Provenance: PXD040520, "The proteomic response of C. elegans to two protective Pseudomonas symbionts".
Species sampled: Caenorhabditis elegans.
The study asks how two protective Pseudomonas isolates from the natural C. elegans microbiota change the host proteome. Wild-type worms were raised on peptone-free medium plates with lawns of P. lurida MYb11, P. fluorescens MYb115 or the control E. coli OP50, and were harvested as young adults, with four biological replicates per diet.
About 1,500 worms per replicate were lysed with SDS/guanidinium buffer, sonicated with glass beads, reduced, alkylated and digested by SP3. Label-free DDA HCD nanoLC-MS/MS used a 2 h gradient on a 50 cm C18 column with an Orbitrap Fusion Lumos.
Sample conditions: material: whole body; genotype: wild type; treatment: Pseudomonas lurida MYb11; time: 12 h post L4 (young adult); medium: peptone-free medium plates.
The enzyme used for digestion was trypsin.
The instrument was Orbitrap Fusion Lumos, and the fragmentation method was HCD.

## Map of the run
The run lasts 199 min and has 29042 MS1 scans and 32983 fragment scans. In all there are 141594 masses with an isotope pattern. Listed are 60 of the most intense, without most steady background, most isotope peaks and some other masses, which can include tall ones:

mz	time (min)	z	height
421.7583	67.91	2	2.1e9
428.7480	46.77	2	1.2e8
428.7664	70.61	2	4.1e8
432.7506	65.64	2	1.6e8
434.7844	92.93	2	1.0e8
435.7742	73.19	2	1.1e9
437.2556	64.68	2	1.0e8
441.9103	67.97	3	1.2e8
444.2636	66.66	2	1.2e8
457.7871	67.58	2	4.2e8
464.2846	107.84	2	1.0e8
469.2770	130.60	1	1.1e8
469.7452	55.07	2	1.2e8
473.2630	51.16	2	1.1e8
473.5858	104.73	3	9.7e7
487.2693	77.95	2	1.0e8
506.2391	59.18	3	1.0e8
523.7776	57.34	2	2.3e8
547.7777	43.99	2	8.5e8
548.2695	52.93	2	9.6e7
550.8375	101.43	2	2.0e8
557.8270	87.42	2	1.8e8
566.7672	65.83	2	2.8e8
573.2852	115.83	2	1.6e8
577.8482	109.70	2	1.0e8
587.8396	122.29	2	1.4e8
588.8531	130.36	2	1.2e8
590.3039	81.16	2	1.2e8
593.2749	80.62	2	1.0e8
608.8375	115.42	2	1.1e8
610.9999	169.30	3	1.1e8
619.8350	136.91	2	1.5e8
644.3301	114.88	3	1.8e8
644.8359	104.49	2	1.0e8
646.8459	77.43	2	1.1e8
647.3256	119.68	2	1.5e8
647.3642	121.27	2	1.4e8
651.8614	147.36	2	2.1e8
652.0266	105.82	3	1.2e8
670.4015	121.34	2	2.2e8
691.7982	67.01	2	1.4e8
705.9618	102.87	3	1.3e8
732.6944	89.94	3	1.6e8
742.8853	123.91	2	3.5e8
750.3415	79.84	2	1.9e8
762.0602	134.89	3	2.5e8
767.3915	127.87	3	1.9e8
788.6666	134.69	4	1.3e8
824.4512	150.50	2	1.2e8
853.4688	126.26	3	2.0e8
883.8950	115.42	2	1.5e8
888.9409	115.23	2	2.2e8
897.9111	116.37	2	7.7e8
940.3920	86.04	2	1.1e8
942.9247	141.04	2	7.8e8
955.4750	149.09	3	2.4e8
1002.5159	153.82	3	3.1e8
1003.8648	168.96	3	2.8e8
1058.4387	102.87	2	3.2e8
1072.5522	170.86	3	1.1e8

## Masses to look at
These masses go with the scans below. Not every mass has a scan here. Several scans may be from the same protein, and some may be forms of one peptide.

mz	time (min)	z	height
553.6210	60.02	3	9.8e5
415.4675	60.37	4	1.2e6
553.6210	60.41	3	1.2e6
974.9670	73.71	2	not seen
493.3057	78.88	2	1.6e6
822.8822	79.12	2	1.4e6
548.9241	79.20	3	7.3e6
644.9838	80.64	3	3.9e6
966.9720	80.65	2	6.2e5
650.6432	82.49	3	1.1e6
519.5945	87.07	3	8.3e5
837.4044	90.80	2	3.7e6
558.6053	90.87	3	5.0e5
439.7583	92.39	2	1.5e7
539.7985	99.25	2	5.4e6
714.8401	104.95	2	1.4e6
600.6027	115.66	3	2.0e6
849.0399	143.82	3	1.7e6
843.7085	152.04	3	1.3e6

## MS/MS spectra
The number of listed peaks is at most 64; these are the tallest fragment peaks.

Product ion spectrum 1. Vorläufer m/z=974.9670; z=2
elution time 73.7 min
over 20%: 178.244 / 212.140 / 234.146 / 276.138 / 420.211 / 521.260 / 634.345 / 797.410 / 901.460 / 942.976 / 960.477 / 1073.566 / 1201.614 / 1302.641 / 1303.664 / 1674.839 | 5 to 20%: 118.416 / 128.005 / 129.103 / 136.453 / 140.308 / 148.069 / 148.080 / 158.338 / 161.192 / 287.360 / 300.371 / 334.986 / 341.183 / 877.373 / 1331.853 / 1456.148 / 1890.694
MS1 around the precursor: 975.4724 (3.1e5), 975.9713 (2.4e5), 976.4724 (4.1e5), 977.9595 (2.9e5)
Proposed sequence: M[+15.9949]KENQTQIYYITGESK
Assignment confidence: 0.99
Source protein: Heat shock protein 90 (hsp-90, Q18688)
Assignments: 234.146 = y2 | 420.211 = y4 | 521.260 = y5 | 634.345 = y6 | 797.410 = y7 | 960.477 = y8 | 1073.566 = y9 | 1201.614 = y10 | 901.460 = y15^2 | 276.138 = b2 | 129.103 = y1-H2O | 212.140 = b2-CH4SO | 341.183 = b3-CH4SO | 942.976 = precursor-CH4SO^2

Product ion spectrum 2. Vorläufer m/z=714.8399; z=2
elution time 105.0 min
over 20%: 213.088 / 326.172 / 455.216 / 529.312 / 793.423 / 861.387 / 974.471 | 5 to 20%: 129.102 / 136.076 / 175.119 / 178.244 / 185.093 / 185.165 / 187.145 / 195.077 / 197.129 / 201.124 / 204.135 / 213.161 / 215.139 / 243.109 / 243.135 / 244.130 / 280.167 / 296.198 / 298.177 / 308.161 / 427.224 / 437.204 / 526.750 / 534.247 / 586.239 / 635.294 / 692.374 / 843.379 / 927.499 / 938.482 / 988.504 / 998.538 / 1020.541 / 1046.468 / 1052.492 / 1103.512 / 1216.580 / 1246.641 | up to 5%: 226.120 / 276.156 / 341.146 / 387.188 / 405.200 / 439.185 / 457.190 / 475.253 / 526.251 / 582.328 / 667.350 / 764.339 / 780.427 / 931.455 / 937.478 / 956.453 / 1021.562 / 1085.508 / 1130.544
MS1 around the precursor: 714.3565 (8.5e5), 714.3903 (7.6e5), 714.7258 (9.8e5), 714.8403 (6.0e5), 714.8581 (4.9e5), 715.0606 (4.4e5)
Proposed sequence: [+26.0157]-EGLELPETEEEK
Assignment confidence: 0.90
Source protein: Heat shock protein 90 (hsp-90, Q18688)
Assignments: 276.156 = y2 | 405.200 = y3 | 534.247 = y4 | 635.294 = y5 | 764.339 = y6 | 861.387 = y7 | 974.471 = y8 | 1103.512 = y9 | 213.088 = b2 | 326.172 = b3 | 455.216 = b4 | 129.102 = y1-H2O | 387.188 = y3-H2O | 843.379 = y7-H2O | 956.453 = y8-H2O | 1085.508 = y9-H2O | 195.077 = b2-H2O | 308.161 = b3-H2O | 437.204 = b4-H2O | 185.093 = a2 | 298.177 = a3 | 427.224 = a4 | 215.139 = int LE-CO | 243.135 = int LE | 586.239 = int PETEE

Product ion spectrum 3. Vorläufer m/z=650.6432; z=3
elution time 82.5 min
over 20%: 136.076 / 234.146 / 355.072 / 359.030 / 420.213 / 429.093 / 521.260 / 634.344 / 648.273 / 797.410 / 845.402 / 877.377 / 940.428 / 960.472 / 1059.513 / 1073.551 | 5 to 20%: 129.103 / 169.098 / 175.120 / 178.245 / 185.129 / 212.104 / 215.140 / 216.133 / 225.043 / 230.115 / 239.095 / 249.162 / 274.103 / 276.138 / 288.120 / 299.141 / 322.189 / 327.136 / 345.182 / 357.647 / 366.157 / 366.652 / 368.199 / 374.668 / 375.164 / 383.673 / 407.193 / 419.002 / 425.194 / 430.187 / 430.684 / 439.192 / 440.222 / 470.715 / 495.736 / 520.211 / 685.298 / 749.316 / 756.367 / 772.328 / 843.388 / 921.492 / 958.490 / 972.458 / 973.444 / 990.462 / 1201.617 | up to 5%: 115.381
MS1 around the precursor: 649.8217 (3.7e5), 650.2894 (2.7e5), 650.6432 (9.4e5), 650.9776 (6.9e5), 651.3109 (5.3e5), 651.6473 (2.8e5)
Against scan 1, the neutral mass is about 0.99 Da heavier. The peaks in common include that scan's y2, y4, y5, y6, y7, y8, y9 and y10.
Proposed sequence: M[+15.9949]KEN[+0.9840]QTQIYYITGESK
Assignment confidence: 0.95
Source protein: Heat shock protein 90 (hsp-90, Q18688)
Assignments: 234.146 = y2 | 420.213 = y4 | 521.260 = y5 | 634.344 = y6 | 797.410 = y7 | 960.472 = y8 | 1073.551 = y9 | 1201.617 = y10 | 276.138 = b2 | 520.211 = b4 | 648.273 = b5 | 749.316 = b6 | 375.164 = b6^2 | 877.377 = b7 | 439.192 = b7^2 | 990.462 = b8 | 495.736 = b8^2 | 129.103 = y1-H2O | 216.133 = y2-H2O | 345.182 = y3-H2O | 366.157 = b6-H2O^2 | 366.652 = b6-NH3^2 | 430.187 = b7-H2O^2 | 972.458 = b8-H2O | 973.444 = b8-NH3 | 212.104 = int QT-H2O | 215.140 = int IT | 230.115 = int QT | 274.103 = int GES | 288.120 = int TGE | 299.141 = int YY-CO | 327.136 = int YY | 440.222 = int IYY | 136.076 = imm. Y

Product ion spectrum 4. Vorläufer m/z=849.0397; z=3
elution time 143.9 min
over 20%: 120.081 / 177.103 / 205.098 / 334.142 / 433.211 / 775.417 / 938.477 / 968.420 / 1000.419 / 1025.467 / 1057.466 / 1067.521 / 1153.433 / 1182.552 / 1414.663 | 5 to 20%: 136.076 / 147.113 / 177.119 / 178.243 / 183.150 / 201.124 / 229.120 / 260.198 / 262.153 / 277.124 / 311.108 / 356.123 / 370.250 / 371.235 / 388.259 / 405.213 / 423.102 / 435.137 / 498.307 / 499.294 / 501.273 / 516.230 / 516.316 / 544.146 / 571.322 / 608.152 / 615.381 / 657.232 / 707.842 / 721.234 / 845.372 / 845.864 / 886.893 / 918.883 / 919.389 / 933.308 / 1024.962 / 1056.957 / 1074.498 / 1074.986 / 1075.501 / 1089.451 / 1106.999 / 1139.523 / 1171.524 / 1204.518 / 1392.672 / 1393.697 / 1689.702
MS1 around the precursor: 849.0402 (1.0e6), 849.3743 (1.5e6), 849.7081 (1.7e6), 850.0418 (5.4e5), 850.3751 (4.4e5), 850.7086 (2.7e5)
Proposed sequence: GFEVLYM[+15.9949]C[+57.0215]DPIDEYC[+57.0215]VQQLK with a sodium ion in place of a proton (+21.982 Da) (unlocalised)
Assignment confidence: 0.90
Source protein: Heat shock protein 90 (hsp-90, Q18688)
Assignments: 147.113 = y1 | 260.198 = y2 | 388.259 = y3 | 516.316 = y4 | 615.381 = y5 | 775.417 = y6 | 938.477 = y7 | 1067.521 = y8 | 1182.552 = y9 | 1392.672 = y11 | 845.372 = y13^2 | 918.883 = y14^2 | 1000.419 = y15^2 | 1056.957 = y16^2 | 205.098 = b2 | 334.142 = b3 | 433.211 = b4 | 1153.433 = b9 | 370.250 = y3-H2O | 371.235 = y3-NH3 | 498.307 = y4-H2O | 499.294 = y4-NH3 | 886.893 = y14-CH4SO^2 | 968.420 = y15-CH4SO^2 | 1024.962 = y16-CH4SO^2 | 177.103 = a2 | 405.213 = a4 | 201.124 = int EV-CO | 229.120 = int EV | 311.108 = int YM[+15.9949] | 608.152 = int YM[+15.9949]C[+57.0215]D[+21.9819] | 120.081 = imm. F | 136.076 = imm. Y | 919.389 = y14^2 13C | 1025.467 = y16-CH4SO^2 13C | 1057.466 = y16^2 13C

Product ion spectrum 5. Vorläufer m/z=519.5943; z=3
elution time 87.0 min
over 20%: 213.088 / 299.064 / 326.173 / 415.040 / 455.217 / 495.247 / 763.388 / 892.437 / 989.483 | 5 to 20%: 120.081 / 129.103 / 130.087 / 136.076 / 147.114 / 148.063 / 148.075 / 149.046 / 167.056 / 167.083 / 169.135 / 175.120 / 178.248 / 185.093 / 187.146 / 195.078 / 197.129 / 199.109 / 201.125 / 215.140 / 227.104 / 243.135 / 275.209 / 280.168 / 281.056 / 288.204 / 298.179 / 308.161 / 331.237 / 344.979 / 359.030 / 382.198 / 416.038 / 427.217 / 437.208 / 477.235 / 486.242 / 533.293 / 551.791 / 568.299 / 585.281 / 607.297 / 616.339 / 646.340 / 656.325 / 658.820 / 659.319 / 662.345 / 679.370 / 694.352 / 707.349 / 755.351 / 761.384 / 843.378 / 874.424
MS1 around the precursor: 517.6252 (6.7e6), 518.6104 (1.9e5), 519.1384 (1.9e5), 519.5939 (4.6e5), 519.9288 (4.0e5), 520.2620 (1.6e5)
Against scan 2, the neutral mass is about 128.10 Da heavier. Shared peaks include that scan's b2, b3 and b4. Shifted by that mass: scan 2's y3 to 533.293 (y4 here), y4 to 662.345 (y5 here), y5 to 763.388 (y6 here), y6 to 892.437 (y7 here), y7 to 989.483 (y8 here).
Proposed sequence: [+26.0157]-EGLELPETEEEKK
Assignment confidence: 0.85
Alternative assignments: none of these, probability 0.15
Source protein: Heat shock protein 90 (hsp-90, Q18688)
Assignments: 147.114 = y1 | 275.209 = y2 | 533.293 = y4 | 662.345 = y5 | 763.388 = y6 | 382.198 = y6^2 | 892.437 = y7 | 989.483 = y8 | 495.247 = y8^2 | 551.791 = y9^2 | 213.088 = b2 | 326.173 = b3 | 455.217 = b4 | 568.299 = b5 | 129.103 = y1-H2O | 130.087 = y1-NH3 | 874.424 = y7-H2O | 486.242 = y8-H2O^2 | 607.297 = y10-H2O^2 | 195.078 = b2-H2O | 308.161 = b3-H2O | 437.208 = b4-H2O | 185.093 = a2 | 298.179 = a3 | 199.109 = int PE-CO | 215.140 = int LE-CO | 227.104 = int PE | 243.135 = int LE

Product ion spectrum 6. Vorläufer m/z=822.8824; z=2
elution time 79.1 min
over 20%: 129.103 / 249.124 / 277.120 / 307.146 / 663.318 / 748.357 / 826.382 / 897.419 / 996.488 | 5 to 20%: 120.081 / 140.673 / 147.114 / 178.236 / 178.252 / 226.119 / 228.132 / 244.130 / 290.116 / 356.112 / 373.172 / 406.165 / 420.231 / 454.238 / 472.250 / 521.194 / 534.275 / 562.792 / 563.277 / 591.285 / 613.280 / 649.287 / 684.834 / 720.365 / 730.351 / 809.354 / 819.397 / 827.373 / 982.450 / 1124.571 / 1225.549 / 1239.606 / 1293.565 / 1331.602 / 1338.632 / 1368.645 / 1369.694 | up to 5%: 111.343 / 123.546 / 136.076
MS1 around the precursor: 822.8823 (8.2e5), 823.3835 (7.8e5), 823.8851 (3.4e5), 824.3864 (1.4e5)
Proposed sequence: FEEDKVAYENLC[+57.0215]K
Assignment confidence: 0.99
Source protein: Heat shock protein 90 (hsp-90, Q18688)
Assignments: 147.114 = y1 | 307.146 = y2 | 420.231 = y3 | 534.275 = y4 | 663.318 = y5 | 826.382 = y6 | 897.419 = y7 | 996.488 = y8 | 1124.571 = y9 | 562.792 = y9^2 | 1239.606 = y10 | 1368.645 = y11 | 684.834 = y11^2 | 277.120 = b2 | 406.165 = b3 | 521.194 = b4 | 649.287 = b5 | 748.357 = b6 | 819.397 = b7 | 982.450 = b8 | 1225.549 = b10 | 613.280 = b10^2 | 1338.632 = b11 | 129.103 = y1-H2O | 290.116 = y2-NH3 | 809.354 = y6-NH3 | 730.351 = b6-H2O | 249.124 = a2 | 720.365 = a6 | 244.130 = int DK | 373.172 = int EDK | 120.081 = imm. F | 136.076 = imm. Y

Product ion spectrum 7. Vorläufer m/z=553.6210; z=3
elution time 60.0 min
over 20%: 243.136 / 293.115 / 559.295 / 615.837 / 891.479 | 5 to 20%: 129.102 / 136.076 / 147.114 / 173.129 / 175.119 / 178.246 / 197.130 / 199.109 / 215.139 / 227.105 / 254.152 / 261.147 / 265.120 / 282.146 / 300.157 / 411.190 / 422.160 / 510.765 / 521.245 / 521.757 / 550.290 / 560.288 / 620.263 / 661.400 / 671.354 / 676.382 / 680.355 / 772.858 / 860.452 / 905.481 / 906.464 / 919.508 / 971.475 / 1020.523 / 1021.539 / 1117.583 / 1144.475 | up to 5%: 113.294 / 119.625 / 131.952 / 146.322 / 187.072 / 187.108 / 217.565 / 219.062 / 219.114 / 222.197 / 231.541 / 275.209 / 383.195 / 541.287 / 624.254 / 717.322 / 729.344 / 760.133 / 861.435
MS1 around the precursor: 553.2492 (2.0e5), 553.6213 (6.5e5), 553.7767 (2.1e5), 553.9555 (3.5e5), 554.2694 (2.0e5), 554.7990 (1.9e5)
Proposed sequence: EGLELPETEEEKKK
Assignment confidence: 0.99
Source protein: Heat shock protein 90 (hsp-90, Q18688)
Assignments: 147.114 = y1 | 275.209 = y2 | 661.400 = y5 | 891.479 = y7 | 1020.523 = y8 | 510.765 = y8^2 | 1117.583 = y9 | 559.295 = y9^2 | 615.837 = y10^2 | 680.355 = y11^2 | 187.072 = b2 | 300.157 = b3 | 129.102 = y1-H2O | 550.290 = y9-H2O^2 | 671.354 = y11-H2O^2 | 282.146 = b3-H2O | 411.190 = b4-H2O | 199.109 = int PE-CO | 215.139 = int LE-CO | 227.105 = int PE | 243.136 = int LE

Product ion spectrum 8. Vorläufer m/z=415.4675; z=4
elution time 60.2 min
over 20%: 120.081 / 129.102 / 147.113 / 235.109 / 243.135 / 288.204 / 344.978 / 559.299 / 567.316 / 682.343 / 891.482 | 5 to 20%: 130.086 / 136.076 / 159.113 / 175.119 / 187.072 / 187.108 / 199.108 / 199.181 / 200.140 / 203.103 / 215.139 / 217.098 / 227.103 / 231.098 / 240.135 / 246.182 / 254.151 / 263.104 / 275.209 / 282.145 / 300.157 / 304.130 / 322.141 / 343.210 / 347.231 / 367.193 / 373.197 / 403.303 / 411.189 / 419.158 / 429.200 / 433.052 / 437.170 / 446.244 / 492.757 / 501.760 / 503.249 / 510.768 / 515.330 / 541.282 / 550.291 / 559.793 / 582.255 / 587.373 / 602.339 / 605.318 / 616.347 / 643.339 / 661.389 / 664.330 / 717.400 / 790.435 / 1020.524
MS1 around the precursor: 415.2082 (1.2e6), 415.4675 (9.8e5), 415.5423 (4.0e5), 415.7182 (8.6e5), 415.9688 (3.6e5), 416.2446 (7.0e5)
The same neutral mass as scan 7, in a different charge state and at about the same time. Shared peaks include scan 7's b2, b3, y1, y2, y5, y7, y8 and y8^2.
Proposed sequence: EGLELPETEEEKKK
Assignment confidence: 0.99
Source protein: Heat shock protein 90 (hsp-90, Q18688)
Assignments: 147.113 = y1 | 275.209 = y2 | 403.303 = y3 | 661.389 = y5 | 790.435 = y6 | 891.482 = y7 | 446.244 = y7^2 | 1020.524 = y8 | 510.768 = y8^2 | 373.197 = y9^3 | 187.072 = b2 | 300.157 = b3 | 429.200 = b4 | 129.102 = y1-H2O | 130.086 = y1-NH3 | 501.760 = y8-H2O^2 | 550.291 = y9-H2O^2 | 282.145 = b3-H2O | 411.189 = b4-H2O

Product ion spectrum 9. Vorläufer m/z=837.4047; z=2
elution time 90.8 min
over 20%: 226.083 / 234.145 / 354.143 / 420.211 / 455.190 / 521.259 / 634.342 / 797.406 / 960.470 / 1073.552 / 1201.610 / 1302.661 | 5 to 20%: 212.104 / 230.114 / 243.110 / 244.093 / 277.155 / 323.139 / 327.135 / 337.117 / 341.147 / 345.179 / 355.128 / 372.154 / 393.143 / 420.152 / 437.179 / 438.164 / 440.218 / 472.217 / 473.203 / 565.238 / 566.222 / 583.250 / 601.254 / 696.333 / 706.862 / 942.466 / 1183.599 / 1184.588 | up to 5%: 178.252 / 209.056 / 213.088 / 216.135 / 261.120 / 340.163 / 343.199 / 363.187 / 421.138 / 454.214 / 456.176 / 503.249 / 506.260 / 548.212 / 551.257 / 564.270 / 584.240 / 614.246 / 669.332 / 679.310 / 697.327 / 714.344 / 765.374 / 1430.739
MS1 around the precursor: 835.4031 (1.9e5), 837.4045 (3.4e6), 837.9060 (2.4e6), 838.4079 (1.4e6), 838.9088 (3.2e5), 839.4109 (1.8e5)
Against scan 1, the neutral mass is about 275.12 Da lighter. Shared peaks include that scan's y2, y4, y5, y6, y7, y8, y9 and y10.
Proposed sequence: ENQTQIYYITGESK
Assignment confidence: 0.99
Source protein: Heat shock protein 90 (hsp-90, Q18688)
Assignments: 234.145 = y2 | 363.187 = y3 | 420.211 = y4 | 521.259 = y5 | 634.342 = y6 | 797.406 = y7 | 960.470 = y8 | 1073.552 = y9 | 1201.610 = y10 | 1302.661 = y11 | 244.093 = b2 | 372.154 = b3 | 473.203 = b4 | 601.254 = b5 | 714.344 = b6 | 216.135 = y2-H2O | 345.179 = y3-H2O | 503.249 = y5-H2O | 942.466 = y8-H2O | 1183.599 = y10-H2O | 1184.588 = y10-NH3 | 706.862 = y12-H2O^2 | 226.083 = b2-H2O | 354.143 = b3-H2O | 355.128 = b3-NH3 | 455.190 = b4-H2O | 456.176 = b4-NH3 | 583.250 = b5-H2O | 696.333 = b6-H2O | 212.104 = int QT-H2O | 230.114 = int QT | 243.110 = int NQ | 277.155 = int IY | 327.135 = int YY | 343.199 = int TQI | 440.218 = int IYY | 472.217 = int NQTQ | 506.260 = int TQIY

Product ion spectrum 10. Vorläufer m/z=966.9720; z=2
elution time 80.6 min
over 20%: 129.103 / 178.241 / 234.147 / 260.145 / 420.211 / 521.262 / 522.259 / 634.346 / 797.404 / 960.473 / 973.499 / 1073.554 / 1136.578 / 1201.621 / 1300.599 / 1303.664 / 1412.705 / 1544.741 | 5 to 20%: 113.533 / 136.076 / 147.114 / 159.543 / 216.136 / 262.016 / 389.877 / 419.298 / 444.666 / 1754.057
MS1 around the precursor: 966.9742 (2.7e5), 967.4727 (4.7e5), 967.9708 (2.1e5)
Relative to scan 1, the neutral mass is about 15.99 Da lighter. The peaks in common include that scan's y2, y4, y5, y6, y7, y8, y9 and y10. Moved by the same mass: that scan's b2 to 260.145.
Proposed sequence: MKENQTQIYYITGESK
Assignment confidence: 0.99
Source protein: Heat shock protein 90 (hsp-90, Q18688)
Assignments: 147.114 = y1 | 234.147 = y2 | 420.211 = y4 | 521.262 = y5 | 634.346 = y6 | 797.404 = y7 | 960.473 = y8 | 1073.554 = y9 | 1201.621 = y10 | 260.145 = b2 | 1412.705 = b11 | 129.103 = y1-H2O | 216.136 = y2-H2O | 136.076 = imm. Y

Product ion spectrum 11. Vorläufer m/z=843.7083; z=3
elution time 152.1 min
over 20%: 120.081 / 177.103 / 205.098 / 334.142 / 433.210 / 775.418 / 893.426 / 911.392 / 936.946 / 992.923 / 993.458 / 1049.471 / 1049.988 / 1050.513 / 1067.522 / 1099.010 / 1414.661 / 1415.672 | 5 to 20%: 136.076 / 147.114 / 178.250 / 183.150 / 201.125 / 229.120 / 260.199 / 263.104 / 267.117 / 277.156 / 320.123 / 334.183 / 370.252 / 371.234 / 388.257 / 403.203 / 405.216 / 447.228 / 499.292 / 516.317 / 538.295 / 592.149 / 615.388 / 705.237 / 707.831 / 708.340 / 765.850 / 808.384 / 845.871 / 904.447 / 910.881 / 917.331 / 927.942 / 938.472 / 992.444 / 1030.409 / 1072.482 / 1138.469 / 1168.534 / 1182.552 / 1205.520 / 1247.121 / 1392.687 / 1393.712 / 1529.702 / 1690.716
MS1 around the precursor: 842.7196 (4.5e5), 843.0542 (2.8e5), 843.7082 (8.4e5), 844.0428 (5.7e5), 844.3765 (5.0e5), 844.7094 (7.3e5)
Compared with scan 4, the neutral mass is about 15.99 Da lighter. The peaks in common include that scan's y1, y2, y3, y4, y5, y6, y7 and y8. Shifted by that mass, divided by the ion's charge: scan 4's y14^2 to 910.881.
Proposed sequence: GFEVLYMC[+57.0215]DPIDEYC[+57.0215]VQQLK with a sodium ion in place of a proton (+21.982 Da); the site is not settled
Assignment confidence: 0.90
Source protein: Heat shock protein 90 (hsp-90, Q18688)
Assignments: 147.114 = y1 | 260.199 = y2 | 388.257 = y3 | 516.317 = y4 | 615.388 = y5 | 775.418 = y6 | 938.472 = y7 | 1067.522 = y8 | 1414.661 = y11 | 1529.702 = y12 | 910.881 = y14^2 | 205.098 = b2 | 334.142 = b3 | 433.210 = b4 | 371.234 = y3-NH3 | 499.292 = y4-NH3 | 177.103 = a2 | 405.216 = a4 | 201.125 = int EV-CO | 229.120 = int EV | 277.156 = int LY | 120.081 = imm. F | 136.076 = imm. Y | 1415.672 = y11 13C

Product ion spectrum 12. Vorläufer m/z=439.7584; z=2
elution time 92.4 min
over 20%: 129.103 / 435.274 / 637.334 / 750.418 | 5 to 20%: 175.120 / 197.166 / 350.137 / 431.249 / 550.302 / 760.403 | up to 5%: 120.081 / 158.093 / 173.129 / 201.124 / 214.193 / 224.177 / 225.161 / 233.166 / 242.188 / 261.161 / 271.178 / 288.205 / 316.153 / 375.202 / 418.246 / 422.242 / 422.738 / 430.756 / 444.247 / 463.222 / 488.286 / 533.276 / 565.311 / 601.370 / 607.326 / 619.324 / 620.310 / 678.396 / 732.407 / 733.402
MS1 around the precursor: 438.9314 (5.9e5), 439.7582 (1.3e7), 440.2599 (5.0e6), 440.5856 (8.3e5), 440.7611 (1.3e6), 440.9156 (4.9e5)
Proposed sequence: KLSDFLR
Assignment confidence: 0.99
Source protein: Heat shock protein 90 (hsp-90, Q18688)
Assignments: 175.120 = y1 | 288.205 = y2 | 435.274 = y3 | 550.302 = y4 | 637.334 = y5 | 750.418 = y6 | 242.188 = b2 | 444.247 = b4 | 158.093 = y1-NH3 | 271.178 = y2-NH3 | 418.246 = y3-NH3 | 533.276 = y4-NH3 | 619.324 = y5-H2O | 620.310 = y5-NH3 | 732.407 = y6-H2O | 224.177 = b2-H2O | 225.161 = b2-NH3 | 214.193 = a2 | 430.756 = precursor-H2O^2 | 431.249 = precursor-NH3^2 | 173.129 = int LS-CO | 201.124 = int LS | 233.166 = int FL-CO | 261.161 = int FL | 316.153 = int LSD | 350.137 = int SDF | 463.222 = int LSDF | 120.081 = imm. F

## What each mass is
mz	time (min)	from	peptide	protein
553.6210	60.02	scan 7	EGLELPETEEEKKK	hsp-90
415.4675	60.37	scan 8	EGLELPETEEEKKK	hsp-90
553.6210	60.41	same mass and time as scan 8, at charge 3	EGLELPETEEEKKK	hsp-90
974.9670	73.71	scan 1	M[+15.9949]KENQTQIYYITGESK	hsp-90
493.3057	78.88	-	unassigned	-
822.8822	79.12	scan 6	FEEDKVAYENLC[+57.0215]K	hsp-90
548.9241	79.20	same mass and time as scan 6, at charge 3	FEEDKVAYENLC[+57.0215]K	hsp-90
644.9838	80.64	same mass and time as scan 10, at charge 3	MKENQTQIYYITGESK	hsp-90
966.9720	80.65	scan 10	MKENQTQIYYITGESK	hsp-90
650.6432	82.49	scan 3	M[+15.9949]KEN[+0.9840]QTQIYYITGESK	hsp-90
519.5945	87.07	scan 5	[+26.0157]-EGLELPETEEEKK	hsp-90
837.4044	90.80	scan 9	ENQTQIYYITGESK	hsp-90
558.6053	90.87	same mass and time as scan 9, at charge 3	ENQTQIYYITGESK	hsp-90
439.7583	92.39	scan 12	KLSDFLR	hsp-90
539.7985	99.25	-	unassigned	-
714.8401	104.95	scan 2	[+26.0157]-EGLELPETEEEK	hsp-90
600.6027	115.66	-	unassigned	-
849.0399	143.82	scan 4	GFEVLYM[+15.9949]C[+57.0215]DPIDEYC[+57.0215]VQQLK, carrying a sodium ion in place of a proton (+21.982 Da) at an undetermined site	hsp-90
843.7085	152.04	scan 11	GFEVLYMC[+57.0215]DPIDEYC[+57.0215]VQQLK, carrying a sodium ion in place of a proton (+21.982 Da) at an undetermined site	hsp-90

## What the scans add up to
- Scans 1, 2, 3, 4, 5, 6, 7, 8, 9, 10, 11 and 12: 8 peptides of Heat shock protein 90 (hsp-90, Q18688). These scans cover residues 429-435, 454-469, 485-504 and 517-543 of its 702 residues.